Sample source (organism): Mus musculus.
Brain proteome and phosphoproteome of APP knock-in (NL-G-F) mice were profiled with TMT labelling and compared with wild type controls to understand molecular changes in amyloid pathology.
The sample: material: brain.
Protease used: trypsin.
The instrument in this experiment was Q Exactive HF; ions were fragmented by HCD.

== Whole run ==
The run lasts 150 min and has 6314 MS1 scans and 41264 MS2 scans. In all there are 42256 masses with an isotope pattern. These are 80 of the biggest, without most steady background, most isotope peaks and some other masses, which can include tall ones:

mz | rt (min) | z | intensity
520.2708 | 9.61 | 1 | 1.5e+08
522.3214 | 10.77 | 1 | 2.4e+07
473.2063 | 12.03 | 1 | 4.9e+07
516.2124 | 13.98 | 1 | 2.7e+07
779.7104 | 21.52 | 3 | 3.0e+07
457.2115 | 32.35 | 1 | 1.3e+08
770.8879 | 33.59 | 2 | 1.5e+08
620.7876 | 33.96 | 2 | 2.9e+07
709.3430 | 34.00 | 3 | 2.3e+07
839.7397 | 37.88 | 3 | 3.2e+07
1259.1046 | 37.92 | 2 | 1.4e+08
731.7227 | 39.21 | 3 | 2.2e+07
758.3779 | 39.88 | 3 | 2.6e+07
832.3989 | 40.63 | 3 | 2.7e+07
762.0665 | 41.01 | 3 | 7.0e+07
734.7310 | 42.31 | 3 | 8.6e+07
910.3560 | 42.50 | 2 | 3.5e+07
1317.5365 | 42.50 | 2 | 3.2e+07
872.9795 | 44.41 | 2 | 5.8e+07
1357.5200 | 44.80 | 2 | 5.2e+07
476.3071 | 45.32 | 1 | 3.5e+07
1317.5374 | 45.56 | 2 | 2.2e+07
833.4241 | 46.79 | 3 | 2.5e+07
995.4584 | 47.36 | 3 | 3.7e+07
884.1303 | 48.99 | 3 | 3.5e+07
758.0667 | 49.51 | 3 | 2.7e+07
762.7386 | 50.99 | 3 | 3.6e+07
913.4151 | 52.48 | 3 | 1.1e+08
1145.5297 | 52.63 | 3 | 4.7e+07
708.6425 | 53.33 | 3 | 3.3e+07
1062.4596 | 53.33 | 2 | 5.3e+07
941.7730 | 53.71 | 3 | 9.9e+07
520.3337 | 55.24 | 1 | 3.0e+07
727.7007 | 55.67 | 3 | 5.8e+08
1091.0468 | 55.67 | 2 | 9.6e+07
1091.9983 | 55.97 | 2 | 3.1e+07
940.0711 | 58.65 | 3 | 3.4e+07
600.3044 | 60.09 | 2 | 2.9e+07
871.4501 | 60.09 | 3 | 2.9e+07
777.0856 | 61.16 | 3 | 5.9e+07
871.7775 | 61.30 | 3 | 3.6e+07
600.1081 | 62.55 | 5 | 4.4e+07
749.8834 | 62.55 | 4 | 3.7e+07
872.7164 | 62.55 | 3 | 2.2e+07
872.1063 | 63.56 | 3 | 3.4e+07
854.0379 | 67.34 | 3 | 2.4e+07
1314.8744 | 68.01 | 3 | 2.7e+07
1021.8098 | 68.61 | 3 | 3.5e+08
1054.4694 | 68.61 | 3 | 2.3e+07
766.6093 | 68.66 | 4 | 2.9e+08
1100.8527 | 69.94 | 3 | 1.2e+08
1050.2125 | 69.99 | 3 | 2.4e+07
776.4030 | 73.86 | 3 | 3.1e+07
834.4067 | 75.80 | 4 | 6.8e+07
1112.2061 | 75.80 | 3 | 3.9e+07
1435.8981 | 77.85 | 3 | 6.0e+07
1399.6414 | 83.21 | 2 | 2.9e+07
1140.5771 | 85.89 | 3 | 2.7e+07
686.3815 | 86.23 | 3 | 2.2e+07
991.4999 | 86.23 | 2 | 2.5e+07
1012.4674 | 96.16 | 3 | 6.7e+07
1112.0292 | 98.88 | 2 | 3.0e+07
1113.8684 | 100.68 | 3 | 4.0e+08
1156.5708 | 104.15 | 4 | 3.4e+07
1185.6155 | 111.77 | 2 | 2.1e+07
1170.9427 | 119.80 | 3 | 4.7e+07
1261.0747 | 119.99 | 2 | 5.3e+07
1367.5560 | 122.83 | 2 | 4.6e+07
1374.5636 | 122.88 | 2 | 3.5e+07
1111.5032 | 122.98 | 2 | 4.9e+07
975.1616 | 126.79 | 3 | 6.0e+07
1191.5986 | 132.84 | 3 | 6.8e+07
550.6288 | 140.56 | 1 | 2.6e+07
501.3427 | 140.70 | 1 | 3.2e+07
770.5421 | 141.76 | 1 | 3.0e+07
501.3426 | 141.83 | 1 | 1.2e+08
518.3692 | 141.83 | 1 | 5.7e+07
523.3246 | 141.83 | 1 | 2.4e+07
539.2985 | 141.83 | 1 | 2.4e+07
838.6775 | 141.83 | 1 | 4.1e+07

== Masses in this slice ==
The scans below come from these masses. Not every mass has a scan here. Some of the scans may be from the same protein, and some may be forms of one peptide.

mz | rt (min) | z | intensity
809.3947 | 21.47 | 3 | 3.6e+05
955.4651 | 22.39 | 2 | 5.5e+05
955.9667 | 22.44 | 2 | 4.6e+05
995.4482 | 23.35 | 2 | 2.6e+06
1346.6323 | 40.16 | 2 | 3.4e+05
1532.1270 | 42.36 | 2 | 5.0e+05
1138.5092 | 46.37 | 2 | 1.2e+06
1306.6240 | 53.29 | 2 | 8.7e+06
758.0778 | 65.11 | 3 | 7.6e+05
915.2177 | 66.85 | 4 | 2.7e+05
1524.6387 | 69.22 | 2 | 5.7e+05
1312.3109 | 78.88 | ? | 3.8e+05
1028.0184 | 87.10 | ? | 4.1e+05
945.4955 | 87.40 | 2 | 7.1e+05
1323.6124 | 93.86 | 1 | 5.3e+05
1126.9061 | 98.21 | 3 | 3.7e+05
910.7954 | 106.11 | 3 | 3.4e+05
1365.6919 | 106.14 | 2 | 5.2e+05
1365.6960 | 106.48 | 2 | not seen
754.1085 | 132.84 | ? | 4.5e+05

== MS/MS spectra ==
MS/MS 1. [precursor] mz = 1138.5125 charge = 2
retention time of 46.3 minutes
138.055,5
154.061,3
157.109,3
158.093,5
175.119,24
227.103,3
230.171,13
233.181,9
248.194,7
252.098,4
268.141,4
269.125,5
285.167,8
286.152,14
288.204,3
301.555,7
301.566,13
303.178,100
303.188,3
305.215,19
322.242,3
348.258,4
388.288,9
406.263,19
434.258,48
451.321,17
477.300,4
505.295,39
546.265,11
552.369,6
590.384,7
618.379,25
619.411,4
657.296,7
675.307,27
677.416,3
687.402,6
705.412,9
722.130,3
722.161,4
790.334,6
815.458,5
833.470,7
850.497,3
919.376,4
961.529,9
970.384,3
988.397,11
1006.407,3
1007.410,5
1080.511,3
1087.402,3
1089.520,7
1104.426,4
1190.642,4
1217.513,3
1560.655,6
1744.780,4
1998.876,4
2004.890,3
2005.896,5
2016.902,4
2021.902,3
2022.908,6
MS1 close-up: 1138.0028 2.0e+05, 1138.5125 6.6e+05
Peak annotations:
y1-H2O: 157.11
y1-NH3: 158.09
y1: 175.12
y2-H2O: 285.17
y2-NH3: 286.15
y2: 303.18
tag ion: 305.22
a1: 406.26
b1: 434.26
a2: 477.30
b2: 505.30
y4: 546.27
a3: 590.38
b3: 618.38
y5-H2O: 657.30
y5: 675.31
a4: 677.42
b4-H2O: 687.40
b4: 705.41
y6: 790.33
b5-H2O: 815.46
b5: 833.47
y7: 919.38
b6: 961.53
y8-H3PO4: 988.40
Possible sequences: {"[TMTpro]-EALSQQLDS[Phospho]EDEQDQR picked at isotope +1": "99%"}
Protein: ADP-ribosylation factor-like protein 13B (Arl13b, Q640N2)

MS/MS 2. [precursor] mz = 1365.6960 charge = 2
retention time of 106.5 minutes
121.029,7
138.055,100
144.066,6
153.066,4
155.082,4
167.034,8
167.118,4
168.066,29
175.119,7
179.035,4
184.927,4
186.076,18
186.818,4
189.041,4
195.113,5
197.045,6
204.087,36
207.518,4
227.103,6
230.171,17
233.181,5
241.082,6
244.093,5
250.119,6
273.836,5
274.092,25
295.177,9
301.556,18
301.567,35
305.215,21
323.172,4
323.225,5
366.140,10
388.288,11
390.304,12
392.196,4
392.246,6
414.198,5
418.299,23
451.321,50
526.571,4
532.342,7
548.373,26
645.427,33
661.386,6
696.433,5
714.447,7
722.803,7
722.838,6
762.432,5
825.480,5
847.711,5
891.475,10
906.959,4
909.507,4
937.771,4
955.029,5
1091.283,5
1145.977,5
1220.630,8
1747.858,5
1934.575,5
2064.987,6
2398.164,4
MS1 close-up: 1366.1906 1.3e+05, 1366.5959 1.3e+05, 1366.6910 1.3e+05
Peak annotations:
tag ion: 305.22
a1: 390.30
b1: 418.30
y1: 451.32
b2: 532.34
y2: 548.37
y3: 645.43
b3: 661.39
y4-H3PO4: 714.45
b4: 762.43
b5: 891.48
b8: 1220.63
Possible sequences: {"[TMTpro]-LNETELTDLEAQQES[Phospho]PPK[TMTpro]": "99%"}
Protein: Zinc transporter ZIP10 (Slc39a10, Q6P5F6)

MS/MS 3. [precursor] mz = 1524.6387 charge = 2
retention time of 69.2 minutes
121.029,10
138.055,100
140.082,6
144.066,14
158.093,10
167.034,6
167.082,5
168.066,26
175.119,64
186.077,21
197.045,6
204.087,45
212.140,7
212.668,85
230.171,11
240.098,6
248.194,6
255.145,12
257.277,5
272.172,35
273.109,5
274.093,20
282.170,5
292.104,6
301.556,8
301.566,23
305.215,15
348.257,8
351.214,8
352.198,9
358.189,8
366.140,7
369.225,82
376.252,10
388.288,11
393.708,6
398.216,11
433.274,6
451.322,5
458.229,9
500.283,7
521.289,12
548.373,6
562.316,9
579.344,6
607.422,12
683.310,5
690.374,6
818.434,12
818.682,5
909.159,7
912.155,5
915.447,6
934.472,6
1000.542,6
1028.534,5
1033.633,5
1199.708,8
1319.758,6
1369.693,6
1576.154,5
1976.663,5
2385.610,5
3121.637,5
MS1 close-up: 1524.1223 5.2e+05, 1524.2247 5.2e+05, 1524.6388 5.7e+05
Peak annotations:
y1-NH3: 158.09
y1: 175.12
y2-NH3: 255.15
y2: 272.17
tag ion: 305.22
a1: 348.26
y3-H2O: 351.21
y3-NH3: 352.20
y3: 369.23
b1: 376.25
b2: 433.27
b3: 562.32
b4: 690.37
b5: 818.43
b7-H3PO4: 1000.54
Possible sequences: {"[TMTpro]-AGEQQLS[Phospho]EPEDM[Oxidation]EMEAGDTDDPPR picked at isotope +1": "50%", "[TMTpro]-AGEQQLS[Phospho]EPEDMEM[Oxidation]EAGDTDDPPR picked at isotope +1": "40%"}
The fragments leave the site open.
Protein: Ubiquitin carboxyl-terminal hydrolase 7 (Usp7, Q6A4J8)

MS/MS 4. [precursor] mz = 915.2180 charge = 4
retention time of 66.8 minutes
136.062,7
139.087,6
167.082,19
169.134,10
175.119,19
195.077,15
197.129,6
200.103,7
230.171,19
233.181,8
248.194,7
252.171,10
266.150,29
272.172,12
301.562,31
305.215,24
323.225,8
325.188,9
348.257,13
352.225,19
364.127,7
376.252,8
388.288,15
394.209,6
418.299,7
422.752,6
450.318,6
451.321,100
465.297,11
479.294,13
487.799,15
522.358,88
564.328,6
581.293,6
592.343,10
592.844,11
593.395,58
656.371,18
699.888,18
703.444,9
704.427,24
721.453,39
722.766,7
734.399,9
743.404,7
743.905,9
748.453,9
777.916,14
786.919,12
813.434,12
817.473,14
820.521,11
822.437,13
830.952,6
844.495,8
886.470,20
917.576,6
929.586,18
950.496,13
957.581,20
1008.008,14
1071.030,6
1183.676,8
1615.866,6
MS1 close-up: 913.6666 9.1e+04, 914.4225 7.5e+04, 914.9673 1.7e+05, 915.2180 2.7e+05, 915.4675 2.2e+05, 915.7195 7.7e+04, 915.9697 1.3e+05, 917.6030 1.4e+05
Peak annotations:
PV-CO internal: 169.13
PV internal: 197.13
AQ internal: 200.10
tag ion: 305.22
PVQ internal: 325.19
a1: 348.26
b1: 376.25
b5^2+: 422.75
y1: 451.32
b6^2+: 479.29
y2: 522.36
b8^2+: 592.34
b8^2+ isotope: 592.84
y3: 593.40
b9^2+: 656.37
b10^2+: 699.89
y4-H2O: 703.44
y4-NH3: 704.43
y4: 721.45
b11-H2O^2+: 734.40
b11^2+: 743.40
b11^2+ isotope: 743.91
b12-H2O^2+: 777.92
b12^2+: 786.92
b13-H2O^2+: 813.43
y5: 820.52
b13^2+: 822.44
b5: 844.50
b14^2+: 886.47
y6: 917.58
a6: 929.59
b15^2+: 950.50
b6: 957.58
b16^2+: 1008.01
b18-H3PO4^2+: 1071.03
b8: 1183.68
Possible sequences: {"[TMTpro]-ARPSQLPEQSSSAQQN[Deamidated]GS[Phospho]VSDISPVQAAK[TMTpro] picked at isotope +1": "90%"}
Protein: Kinesin-like protein KIF2A (Kif2a, P28740)

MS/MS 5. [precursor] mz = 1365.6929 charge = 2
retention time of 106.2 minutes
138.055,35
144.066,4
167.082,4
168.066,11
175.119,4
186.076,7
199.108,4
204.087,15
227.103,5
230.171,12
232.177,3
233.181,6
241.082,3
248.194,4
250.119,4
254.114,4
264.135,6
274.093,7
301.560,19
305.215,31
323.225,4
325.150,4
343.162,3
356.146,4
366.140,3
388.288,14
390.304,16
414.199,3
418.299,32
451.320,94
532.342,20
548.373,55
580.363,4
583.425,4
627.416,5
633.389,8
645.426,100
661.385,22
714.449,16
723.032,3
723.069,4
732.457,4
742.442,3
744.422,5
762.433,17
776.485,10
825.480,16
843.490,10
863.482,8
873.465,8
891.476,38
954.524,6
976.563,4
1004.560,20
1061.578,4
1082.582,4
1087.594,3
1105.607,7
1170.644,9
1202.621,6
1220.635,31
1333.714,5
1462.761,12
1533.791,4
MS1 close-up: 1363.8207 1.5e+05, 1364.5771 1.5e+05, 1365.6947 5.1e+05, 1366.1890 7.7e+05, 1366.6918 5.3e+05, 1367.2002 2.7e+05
Same precursor as scan 2 and at about the same time. The peaks in common include scan 2's b2, b3, b4, b5, b8, y1, y2 and y3.
Peak annotations:
tag ion: 305.22
a1: 390.30
b1: 418.30
y1: 451.32
b2: 532.34
y2: 548.37
y3-H2O: 627.42
a3: 633.39
y3: 645.43
b3: 661.39
y4-H3PO4: 714.45
b4-H2O: 744.42
b4: 762.43
y5-H3PO4: 843.49
a5: 863.48
b5-H2O: 873.47
b5: 891.48
a6: 976.56
b6: 1004.56
b7-H2O: 1087.59
b7: 1105.61
y8-H3PO4: 1170.64
b8-H2O: 1202.62
b8: 1220.64
b9: 1333.71
b10: 1462.76
b11: 1533.79
Possible sequences: {"[TMTpro]-LNETELTDLEAQQES[Phospho]PPK[TMTpro]": "99%"}
Protein: Zinc transporter ZIP10 (Slc39a10, Q6P5F6)

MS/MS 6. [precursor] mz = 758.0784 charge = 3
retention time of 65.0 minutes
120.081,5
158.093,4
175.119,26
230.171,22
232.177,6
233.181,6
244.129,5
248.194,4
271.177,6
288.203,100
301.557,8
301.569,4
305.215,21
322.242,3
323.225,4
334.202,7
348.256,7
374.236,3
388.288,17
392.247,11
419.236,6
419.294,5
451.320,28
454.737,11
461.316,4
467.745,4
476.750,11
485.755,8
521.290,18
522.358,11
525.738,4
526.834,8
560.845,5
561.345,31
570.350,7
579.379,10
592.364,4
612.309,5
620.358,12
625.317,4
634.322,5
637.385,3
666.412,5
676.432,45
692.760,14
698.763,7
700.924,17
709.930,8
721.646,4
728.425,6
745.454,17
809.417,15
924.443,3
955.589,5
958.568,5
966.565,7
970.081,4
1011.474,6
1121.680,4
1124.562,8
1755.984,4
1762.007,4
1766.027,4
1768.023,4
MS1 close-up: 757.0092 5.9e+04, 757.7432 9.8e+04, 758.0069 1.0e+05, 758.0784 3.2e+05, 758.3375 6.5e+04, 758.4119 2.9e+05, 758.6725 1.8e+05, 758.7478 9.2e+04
Peak annotations:
tag ion: 305.22
b1: 392.25
y1: 451.32
b2: 521.29
y2: 522.36
b4^2+: 526.83
b5-H3PO4^2+: 561.35
y3: 579.38
a3: 592.36
b3: 620.36
b7-H3PO4^2+: 666.41
y4: 676.43
y5-H3PO4: 745.45
y7-H3PO4: 955.59
b5-H3PO4: 1121.68
Possible sequences: {"[TMTpro]-SEVK[TMTpro]S[Phospho]PLS[Phospho]PGAK[TMTpro]": "99%"}
Protein: Erythrocyte membrane protein band 4.1 like 4b (Epb41l4b, A2ALK6)

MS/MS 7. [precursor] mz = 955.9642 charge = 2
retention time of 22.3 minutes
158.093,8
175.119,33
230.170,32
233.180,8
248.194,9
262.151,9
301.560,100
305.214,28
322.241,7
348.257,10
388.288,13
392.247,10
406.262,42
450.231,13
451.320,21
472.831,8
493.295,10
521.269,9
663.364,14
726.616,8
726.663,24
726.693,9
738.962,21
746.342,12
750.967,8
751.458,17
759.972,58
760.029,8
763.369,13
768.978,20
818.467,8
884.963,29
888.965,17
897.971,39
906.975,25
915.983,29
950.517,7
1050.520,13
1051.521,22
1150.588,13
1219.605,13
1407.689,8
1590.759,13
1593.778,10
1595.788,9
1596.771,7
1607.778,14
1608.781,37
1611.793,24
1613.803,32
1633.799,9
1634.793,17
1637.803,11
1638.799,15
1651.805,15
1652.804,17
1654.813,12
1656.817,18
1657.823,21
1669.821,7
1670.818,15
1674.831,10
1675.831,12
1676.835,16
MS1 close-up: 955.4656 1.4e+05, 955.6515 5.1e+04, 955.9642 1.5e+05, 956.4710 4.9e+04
Peak annotations:
y1-NH3: 158.09
y1: 175.12
y2: 262.15
tag ion: 305.21
b1: 406.26
y4: 450.23
b2: 493.30
y5: 521.27
b4-H3PO4: 663.36
y7-NH3: 746.34
y7: 763.37
b7-H3PO4: 950.52
y10: 1050.52
y10 isotope: 1051.52
Possible sequences: {"[TMTpro]-TST[Phospho]SVTSVNQASTSR picked at isotope +1": "50%", "[TMTpro]-TSTS[Phospho]VTSVNQASTSR picked at isotope +1": "45%"}
The fragments leave the site open.
Protein: Gamma-aminobutyric acid type B receptor subunit 2 (Gabbr2, Q80T41)

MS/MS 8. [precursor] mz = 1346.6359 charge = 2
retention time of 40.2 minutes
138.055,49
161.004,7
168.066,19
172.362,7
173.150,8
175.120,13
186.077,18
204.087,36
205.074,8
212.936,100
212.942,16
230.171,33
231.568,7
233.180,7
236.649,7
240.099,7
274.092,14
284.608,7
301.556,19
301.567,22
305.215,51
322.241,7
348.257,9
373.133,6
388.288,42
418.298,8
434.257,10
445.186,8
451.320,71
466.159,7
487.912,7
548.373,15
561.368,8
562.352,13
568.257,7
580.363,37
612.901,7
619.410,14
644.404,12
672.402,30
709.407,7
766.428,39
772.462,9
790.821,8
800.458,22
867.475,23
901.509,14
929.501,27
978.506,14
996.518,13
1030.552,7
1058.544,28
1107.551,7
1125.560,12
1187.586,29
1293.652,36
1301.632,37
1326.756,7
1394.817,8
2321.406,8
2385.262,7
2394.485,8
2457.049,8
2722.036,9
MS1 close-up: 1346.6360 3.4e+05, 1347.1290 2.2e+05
Peak annotations:
b2-H3PO4: 240.10
tag ion: 305.22
EEN internal: 373.13
y1: 451.32
y2-H2O: 562.35
y2: 580.36
b3-H3PO4: 672.40
y3: 709.41
y4: 766.43
b4-H3PO4: 800.46
y5: 867.48
b5-H3PO4: 929.50
y6-H2O: 978.51
y6: 996.52
b6-H3PO4: 1058.54
y7-H2O: 1107.55
y7: 1125.56
b7-H3PO4: 1187.59
y9: 1293.65
b8-H3PO4: 1301.63
Possible sequences: {"[Acetyl]-S[Phospho]QK[TMTpro]QEEENPAEETGEEK[TMTpro]": "99%"}
Protein: Alpha-endosulfine (Ensa, P60840)

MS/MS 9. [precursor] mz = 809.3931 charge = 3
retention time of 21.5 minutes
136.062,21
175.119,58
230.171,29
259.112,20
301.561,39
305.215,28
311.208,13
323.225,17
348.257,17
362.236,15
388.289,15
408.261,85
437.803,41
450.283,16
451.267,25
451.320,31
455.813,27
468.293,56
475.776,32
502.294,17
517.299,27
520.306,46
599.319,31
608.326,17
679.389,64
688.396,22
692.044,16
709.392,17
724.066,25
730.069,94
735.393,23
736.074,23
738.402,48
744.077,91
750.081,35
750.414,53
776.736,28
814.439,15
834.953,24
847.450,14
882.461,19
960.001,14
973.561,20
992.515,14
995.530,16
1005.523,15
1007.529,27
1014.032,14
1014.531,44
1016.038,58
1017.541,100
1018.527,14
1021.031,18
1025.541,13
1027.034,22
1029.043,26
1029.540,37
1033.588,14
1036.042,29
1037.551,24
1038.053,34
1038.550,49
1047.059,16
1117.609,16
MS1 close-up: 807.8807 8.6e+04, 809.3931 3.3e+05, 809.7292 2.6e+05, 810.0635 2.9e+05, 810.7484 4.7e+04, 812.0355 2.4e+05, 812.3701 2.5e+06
Peak annotations:
y1: 175.12
tag ion: 305.22
b1: 362.24
y4-H2O: 450.28
y4-NH3: 451.27
y4: 468.29
b3-H2O: 502.29
y9^2+: 517.30
b3: 520.31
y6: 679.39
b5: 688.40
precursor-H3PO4^3+: 776.74
b7-H3PO4: 814.44
y9: 1033.59
Possible sequences: {"[TMTpro]-GGTPAGS[Phospho]TRGS[Phospho]PTRPNPPVR": "50%", "[TMTpro]-GGTPAGST[Phospho]RGS[Phospho]PTRPNPPVR": "25%", "[TMTpro]-GGTPAGSTRGS[Phospho]PT[Phospho]RPNPPVR": "5%"}
The fragments leave the site open.
Protein: Dihydropyrimidinase-related protein 3 (Dpysl3, Q62188)

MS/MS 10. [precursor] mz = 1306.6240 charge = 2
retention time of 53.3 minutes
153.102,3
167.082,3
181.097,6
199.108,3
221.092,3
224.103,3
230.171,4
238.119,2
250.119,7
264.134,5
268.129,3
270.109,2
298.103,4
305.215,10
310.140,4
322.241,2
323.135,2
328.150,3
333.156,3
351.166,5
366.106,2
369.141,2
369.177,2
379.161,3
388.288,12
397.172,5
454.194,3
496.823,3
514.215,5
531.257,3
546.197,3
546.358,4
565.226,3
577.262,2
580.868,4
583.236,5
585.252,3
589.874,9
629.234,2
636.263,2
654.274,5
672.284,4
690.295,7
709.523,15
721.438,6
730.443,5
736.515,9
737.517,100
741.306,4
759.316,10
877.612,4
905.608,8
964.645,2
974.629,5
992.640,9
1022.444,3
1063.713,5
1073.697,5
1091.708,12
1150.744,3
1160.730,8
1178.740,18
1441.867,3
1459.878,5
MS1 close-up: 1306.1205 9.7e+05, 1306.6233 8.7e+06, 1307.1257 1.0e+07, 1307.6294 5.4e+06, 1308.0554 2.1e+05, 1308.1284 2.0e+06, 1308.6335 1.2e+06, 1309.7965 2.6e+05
Peak annotations:
PT-H2O internal: 181.10
PT internal: 199.11
tag ion: 305.22
PTE-H2O internal: 310.14
PTE internal: 328.15
PTS[Phospho] internal: 366.11
PTEGE internal: 514.22
PTEGEA internal: 585.25
y7-H2O: 672.28
y7: 690.30
a1: 709.52
b9-H3PO4^2+: 730.44
b1: 737.52
y8-H3PO4: 759.32
a3: 877.61
b3: 905.61
a4: 964.65
b4-H2O: 974.63
b4: 992.64
a5: 1063.71
b5-H2O: 1073.70
b5: 1091.71
a6: 1150.74
b6-H2O: 1160.73
b6: 1178.74
b9-H3PO4: 1459.88
Possible sequences: {"[TMTpro]-K[TMTpro]PASVSPTT[Phospho]PTS[Phospho]PTEGEAS": "55%", "[TMTpro]-K[TMTpro]PASVSPT[Phospho]TPTS[Phospho]PTEGEAS": "20%"}
The fragments leave the site open.
Protein: Cytoplasmic dynein 1 light intermediate chain 1 (Dync1li1, Q8R1Q8), if the peptide is right

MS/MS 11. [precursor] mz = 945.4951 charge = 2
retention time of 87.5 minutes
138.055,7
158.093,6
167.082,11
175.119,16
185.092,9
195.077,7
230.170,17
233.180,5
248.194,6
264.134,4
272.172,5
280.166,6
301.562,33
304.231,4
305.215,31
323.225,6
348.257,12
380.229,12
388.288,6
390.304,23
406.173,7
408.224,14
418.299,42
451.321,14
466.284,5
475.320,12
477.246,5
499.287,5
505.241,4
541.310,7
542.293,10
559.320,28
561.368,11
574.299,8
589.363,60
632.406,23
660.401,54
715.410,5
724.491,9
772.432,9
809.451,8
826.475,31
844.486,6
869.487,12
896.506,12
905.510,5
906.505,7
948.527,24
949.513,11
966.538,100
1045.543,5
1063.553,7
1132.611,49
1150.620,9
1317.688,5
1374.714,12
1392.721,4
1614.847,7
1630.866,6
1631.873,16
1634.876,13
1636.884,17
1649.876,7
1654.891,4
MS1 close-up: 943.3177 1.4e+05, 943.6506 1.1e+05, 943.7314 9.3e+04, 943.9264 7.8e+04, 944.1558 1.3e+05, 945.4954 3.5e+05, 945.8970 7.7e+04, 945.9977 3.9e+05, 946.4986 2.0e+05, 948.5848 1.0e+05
Peak annotations:
y1-NH3: 158.09
PS-H2O internal: 167.08
y1: 175.12
PS internal: 185.09
tag ion: 305.22
a1: 390.30
PPGGV internal: 408.22
b1: 418.30
b2: 475.32
y5-H2O: 541.31
y5-NH3: 542.29
y5: 559.32
a3: 561.37
b3: 589.36
a4: 632.41
b4: 660.40
y7: 715.41
y8: 772.43
b6-H3PO4: 826.48
y9: 869.49
precursor-H3PO4^2+: 896.51
y10-H2O: 948.53
y10-NH3: 949.51
y10: 966.54
y12-H3PO4: 1132.61
y14-H3PO4: 1317.69
y15-H3PO4: 1374.71
Possible sequences: {"[TMTpro]-LGNAPS[Phospho]PPGGVPSLSR": "99%"}
Protein: Transmembrane protein 74B (Tmem74b, Q8BRL3)

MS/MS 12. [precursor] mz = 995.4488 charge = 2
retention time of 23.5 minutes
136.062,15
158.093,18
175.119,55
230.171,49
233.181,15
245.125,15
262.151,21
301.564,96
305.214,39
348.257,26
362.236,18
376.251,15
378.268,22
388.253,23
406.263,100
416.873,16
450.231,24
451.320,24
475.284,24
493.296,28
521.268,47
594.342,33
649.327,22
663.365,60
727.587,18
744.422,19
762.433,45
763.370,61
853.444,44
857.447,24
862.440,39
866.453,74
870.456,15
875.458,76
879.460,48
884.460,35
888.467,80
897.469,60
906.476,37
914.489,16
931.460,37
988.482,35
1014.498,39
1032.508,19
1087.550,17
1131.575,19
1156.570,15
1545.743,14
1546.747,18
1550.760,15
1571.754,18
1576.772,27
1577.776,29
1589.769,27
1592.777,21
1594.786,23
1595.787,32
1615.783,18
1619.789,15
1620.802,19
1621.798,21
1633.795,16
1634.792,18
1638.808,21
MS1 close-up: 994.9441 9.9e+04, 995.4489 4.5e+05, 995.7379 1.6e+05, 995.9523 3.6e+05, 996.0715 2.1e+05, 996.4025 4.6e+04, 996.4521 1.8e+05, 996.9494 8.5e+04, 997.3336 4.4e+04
Peak annotations:
y1-NH3: 158.09
y1: 175.12
y2-NH3: 245.13
y2: 262.15
tag ion: 305.21
a1: 378.27
b1: 406.26
y4: 450.23
b2-H2O: 475.28
b2: 493.30
y5: 521.27
b3: 594.34
y6: 649.33
b4-H3PO4: 663.37
b5-H3PO4: 762.43
y7: 763.37
y8: 862.44
y9-H3PO4: 931.46
y10-H3PO4: 1032.51
y11-H3PO4: 1131.58
Possible sequences: {"[TMTpro]-TSTS[Phospho]VTS[Phospho]VNQASTSR": "95%"}
Protein: Gamma-aminobutyric acid type B receptor subunit 2 (Gabbr2, Q80T41)

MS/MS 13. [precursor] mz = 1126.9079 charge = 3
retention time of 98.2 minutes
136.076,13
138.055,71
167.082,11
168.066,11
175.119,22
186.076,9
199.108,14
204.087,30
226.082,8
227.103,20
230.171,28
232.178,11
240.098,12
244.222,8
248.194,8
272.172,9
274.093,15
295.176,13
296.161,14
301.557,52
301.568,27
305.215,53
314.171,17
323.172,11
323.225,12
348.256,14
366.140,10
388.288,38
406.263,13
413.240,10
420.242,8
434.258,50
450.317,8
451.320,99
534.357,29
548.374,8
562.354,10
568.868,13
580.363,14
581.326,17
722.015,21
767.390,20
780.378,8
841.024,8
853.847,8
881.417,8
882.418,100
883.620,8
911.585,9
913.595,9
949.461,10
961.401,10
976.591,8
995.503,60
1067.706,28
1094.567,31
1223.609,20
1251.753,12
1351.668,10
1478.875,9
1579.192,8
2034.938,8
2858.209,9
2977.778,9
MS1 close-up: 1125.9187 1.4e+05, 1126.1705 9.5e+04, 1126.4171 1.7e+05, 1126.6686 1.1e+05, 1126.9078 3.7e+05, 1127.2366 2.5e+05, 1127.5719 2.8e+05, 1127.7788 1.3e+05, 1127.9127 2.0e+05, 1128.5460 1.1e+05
Peak annotations:
imm(Y): 136.08
tag ion: 305.22
a1: 406.26
b1: 434.26
y1: 451.32
y4^2+: 534.36
y5-H3PO4^2+: 568.87
b2: 581.33
b4: 767.39
b5: 882.42
y2: 883.62
b6: 995.50
y4: 1067.71
b7: 1094.57
b8: 1223.61
y6-H3PO4: 1251.75
b9: 1351.67
y8-H3PO4: 1478.88
Possible sequences: {"[TMTpro]-EFGEDLVEQNSSYVQDS[Phospho]PSK[TMTpro]K[TMTpro]": "99%"}
Protein: mRNA cap guanine-N(7) methyltransferase (Rnmt, Q9D0L8)

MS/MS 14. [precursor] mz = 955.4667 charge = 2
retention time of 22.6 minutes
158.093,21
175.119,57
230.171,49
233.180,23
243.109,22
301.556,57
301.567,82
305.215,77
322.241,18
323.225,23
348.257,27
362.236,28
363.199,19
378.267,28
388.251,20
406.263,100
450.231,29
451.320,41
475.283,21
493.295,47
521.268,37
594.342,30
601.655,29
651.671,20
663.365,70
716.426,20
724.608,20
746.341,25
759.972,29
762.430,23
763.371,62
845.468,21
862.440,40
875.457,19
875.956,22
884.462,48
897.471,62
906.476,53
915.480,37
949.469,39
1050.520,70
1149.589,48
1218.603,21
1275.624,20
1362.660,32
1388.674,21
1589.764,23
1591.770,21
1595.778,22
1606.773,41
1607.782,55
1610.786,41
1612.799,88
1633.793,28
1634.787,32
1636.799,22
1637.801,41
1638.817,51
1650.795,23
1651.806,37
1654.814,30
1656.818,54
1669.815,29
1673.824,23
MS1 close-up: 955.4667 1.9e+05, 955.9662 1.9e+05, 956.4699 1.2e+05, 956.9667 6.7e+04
Compared with scan 12, this peptide measures about 79.96 Da lighter. The peaks in common include scan 12's b1, b2, b3, y1, y4, y5, y7 and y8.
Peak annotations:
y1-NH3: 158.09
y1: 175.12
tag ion: 305.22
y3: 363.20
a1: 378.27
b1: 406.26
y4: 450.23
b2-H2O: 475.28
b2: 493.30
y5: 521.27
b3: 594.34
b4-H3PO4: 663.37
y7-NH3: 746.34
b5-H3PO4: 762.43
y7: 763.37
y8: 862.44
precursor-H3PO4^2+: 906.48
y9: 949.47
y10: 1050.52
y11: 1149.59
y12-H3PO4: 1218.60
Possible sequences: {"[TMTpro]-TSTS[Phospho]VTSVNQASTSR": "99%"}
Protein: Gamma-aminobutyric acid type B receptor subunit 2 (Gabbr2, Q80T41)

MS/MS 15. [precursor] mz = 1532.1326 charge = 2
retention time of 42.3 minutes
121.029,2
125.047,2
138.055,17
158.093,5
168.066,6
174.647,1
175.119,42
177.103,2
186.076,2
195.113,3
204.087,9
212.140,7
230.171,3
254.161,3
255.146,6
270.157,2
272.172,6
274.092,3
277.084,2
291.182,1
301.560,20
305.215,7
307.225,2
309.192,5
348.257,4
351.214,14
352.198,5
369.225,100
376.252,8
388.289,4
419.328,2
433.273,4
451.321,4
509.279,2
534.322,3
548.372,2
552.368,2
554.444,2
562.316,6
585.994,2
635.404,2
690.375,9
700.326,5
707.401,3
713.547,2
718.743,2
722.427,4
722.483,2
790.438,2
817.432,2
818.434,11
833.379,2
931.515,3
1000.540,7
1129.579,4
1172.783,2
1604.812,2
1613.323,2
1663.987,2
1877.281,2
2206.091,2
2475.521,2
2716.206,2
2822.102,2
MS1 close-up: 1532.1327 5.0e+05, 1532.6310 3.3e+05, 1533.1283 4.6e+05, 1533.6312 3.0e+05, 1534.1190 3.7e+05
Peak annotations:
y1-NH3: 158.09
y1: 175.12
PP internal: 195.11
y2-H2O: 254.16
y2-NH3: 255.15
y2: 272.17
M[Oxidation]E internal: 277.08
tag ion: 305.22
a1: 348.26
y3-H2O: 351.21
y3-NH3: 352.20
y3: 369.23
b1: 376.25
b2: 433.27
a3: 534.32
b3: 562.32
b4: 690.38
y6: 700.33
a5: 790.44
b5: 818.43
b6: 931.52
b7-H3PO4: 1000.54
b8-H3PO4: 1129.58
Possible sequences: {"[TMTpro]-AGEQQLS[Phospho]EPEDM[Oxidation]EM[Oxidation]EAGDTDDPPR": "99%"}
Protein: Ubiquitin carboxyl-terminal hydrolase 7 (Usp7, Q6A4J8)

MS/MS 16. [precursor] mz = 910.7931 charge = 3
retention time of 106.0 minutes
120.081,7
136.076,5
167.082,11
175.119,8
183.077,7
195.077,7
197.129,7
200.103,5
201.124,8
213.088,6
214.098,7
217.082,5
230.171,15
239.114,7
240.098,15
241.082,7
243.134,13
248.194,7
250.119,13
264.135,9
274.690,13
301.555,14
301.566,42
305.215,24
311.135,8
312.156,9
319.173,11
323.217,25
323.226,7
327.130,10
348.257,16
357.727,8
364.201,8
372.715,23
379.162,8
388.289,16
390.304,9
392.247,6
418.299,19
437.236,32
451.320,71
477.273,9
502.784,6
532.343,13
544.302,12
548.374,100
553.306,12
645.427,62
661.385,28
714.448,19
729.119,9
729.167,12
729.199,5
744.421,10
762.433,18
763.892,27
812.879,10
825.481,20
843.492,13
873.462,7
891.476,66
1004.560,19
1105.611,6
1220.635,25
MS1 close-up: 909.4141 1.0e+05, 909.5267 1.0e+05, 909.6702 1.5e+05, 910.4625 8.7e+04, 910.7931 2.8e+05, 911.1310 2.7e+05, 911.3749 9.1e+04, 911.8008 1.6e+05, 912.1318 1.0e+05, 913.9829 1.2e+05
Same neutral mass as scan 5, in a different charge state and at about the same time. The peaks in common include scan 5's b4, b5, b6, b7, b8, y1, y2 and y3.
Peak annotations:
AQ internal: 200.10
TD internal: 217.08
EL internal: 243.13
y2^2+: 274.69
tag ion: 305.22
y3^2+: 323.22
y4-H3PO4^2+: 357.73
a1: 390.30
b1: 418.30
y1: 451.32
b2: 532.34
y2: 548.37
y3: 645.43
b3: 661.39
y4-H3PO4: 714.45
b4-H2O: 744.42
b4: 762.43
y5-H3PO4: 843.49
b5-H2O: 873.46
b5: 891.48
b6: 1004.56
b7: 1105.61
b8: 1220.64
Possible sequences: {"[TMTpro]-LNETELTDLEAQQES[Phospho]PPK[TMTpro]": "99%"}
Protein: Zinc transporter ZIP10 (Slc39a10, Q6P5F6)

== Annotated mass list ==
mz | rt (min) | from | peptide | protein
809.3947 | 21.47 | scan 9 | [TMTpro]-GGTPAGS[Phospho]TRGS[Phospho]PTRPNPPVR (site uncertain) | Dpysl3
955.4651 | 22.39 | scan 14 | [TMTpro]-TSTS[Phospho]VTSVNQASTSR | Gabbr2
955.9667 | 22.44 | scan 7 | [TMTpro]-TST[Phospho]SVTSVNQASTSR picked at isotope +1 (site uncertain) | Gabbr2
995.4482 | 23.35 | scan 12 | [TMTpro]-TSTS[Phospho]VTS[Phospho]VNQASTSR | Gabbr2
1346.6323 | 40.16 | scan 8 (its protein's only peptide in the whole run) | [Acetyl]-S[Phospho]QK[TMTpro]QEEENPAEETGEEK[TMTpro] | Ensa (rests on one peptide)
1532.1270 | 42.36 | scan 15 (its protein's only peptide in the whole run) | [TMTpro]-AGEQQLS[Phospho]EPEDM[Oxidation]EM[Oxidation]EAGDTDDPPR | Usp7 (rests on one peptide)
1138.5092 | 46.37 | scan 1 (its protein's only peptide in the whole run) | [TMTpro]-EALSQQLDS[Phospho]EDEQDQR picked at isotope +1 | Arl13b (rests on one peptide)
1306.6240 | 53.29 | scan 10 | [TMTpro]-K[TMTpro]PASVSPTT[Phospho]PTS[Phospho]PTEGEAS (uncertain) | Dync1li1, if the peptide is right
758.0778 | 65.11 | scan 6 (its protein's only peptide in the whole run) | [TMTpro]-SEVK[TMTpro]S[Phospho]PLS[Phospho]PGAK[TMTpro] | Epb41l4b (rests on one peptide)
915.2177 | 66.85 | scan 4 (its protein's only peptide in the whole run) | [TMTpro]-ARPSQLPEQSSSAQQN[Deamidated]GS[Phospho]VSDISPVQAAK[TMTpro] picked at isotope +1 | Kif2a (rests on one peptide)
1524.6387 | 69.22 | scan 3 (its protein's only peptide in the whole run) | [TMTpro]-AGEQQLS[Phospho]EPEDM[Oxidation]EMEAGDTDDPPR picked at isotope +1 (site uncertain) | Usp7 (rests on one peptide)
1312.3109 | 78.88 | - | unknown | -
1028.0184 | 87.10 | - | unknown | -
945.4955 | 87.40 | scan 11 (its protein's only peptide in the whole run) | [TMTpro]-LGNAPS[Phospho]PPGGVPSLSR | Tmem74b (rests on one peptide)
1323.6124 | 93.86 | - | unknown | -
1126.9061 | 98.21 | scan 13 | [TMTpro]-EFGEDLVEQNSSYVQDS[Phospho]PSK[TMTpro]K[TMTpro] | Rnmt
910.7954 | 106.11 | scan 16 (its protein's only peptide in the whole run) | [TMTpro]-LNETELTDLEAQQES[Phospho]PPK[TMTpro] | Slc39a10 (rests on one peptide)
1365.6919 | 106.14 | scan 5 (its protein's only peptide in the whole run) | [TMTpro]-LNETELTDLEAQQES[Phospho]PPK[TMTpro] | Slc39a10 (rests on one peptide)
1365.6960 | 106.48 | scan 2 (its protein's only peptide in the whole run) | [TMTpro]-LNETELTDLEAQQES[Phospho]PPK[TMTpro] | Slc39a10 (rests on one peptide)
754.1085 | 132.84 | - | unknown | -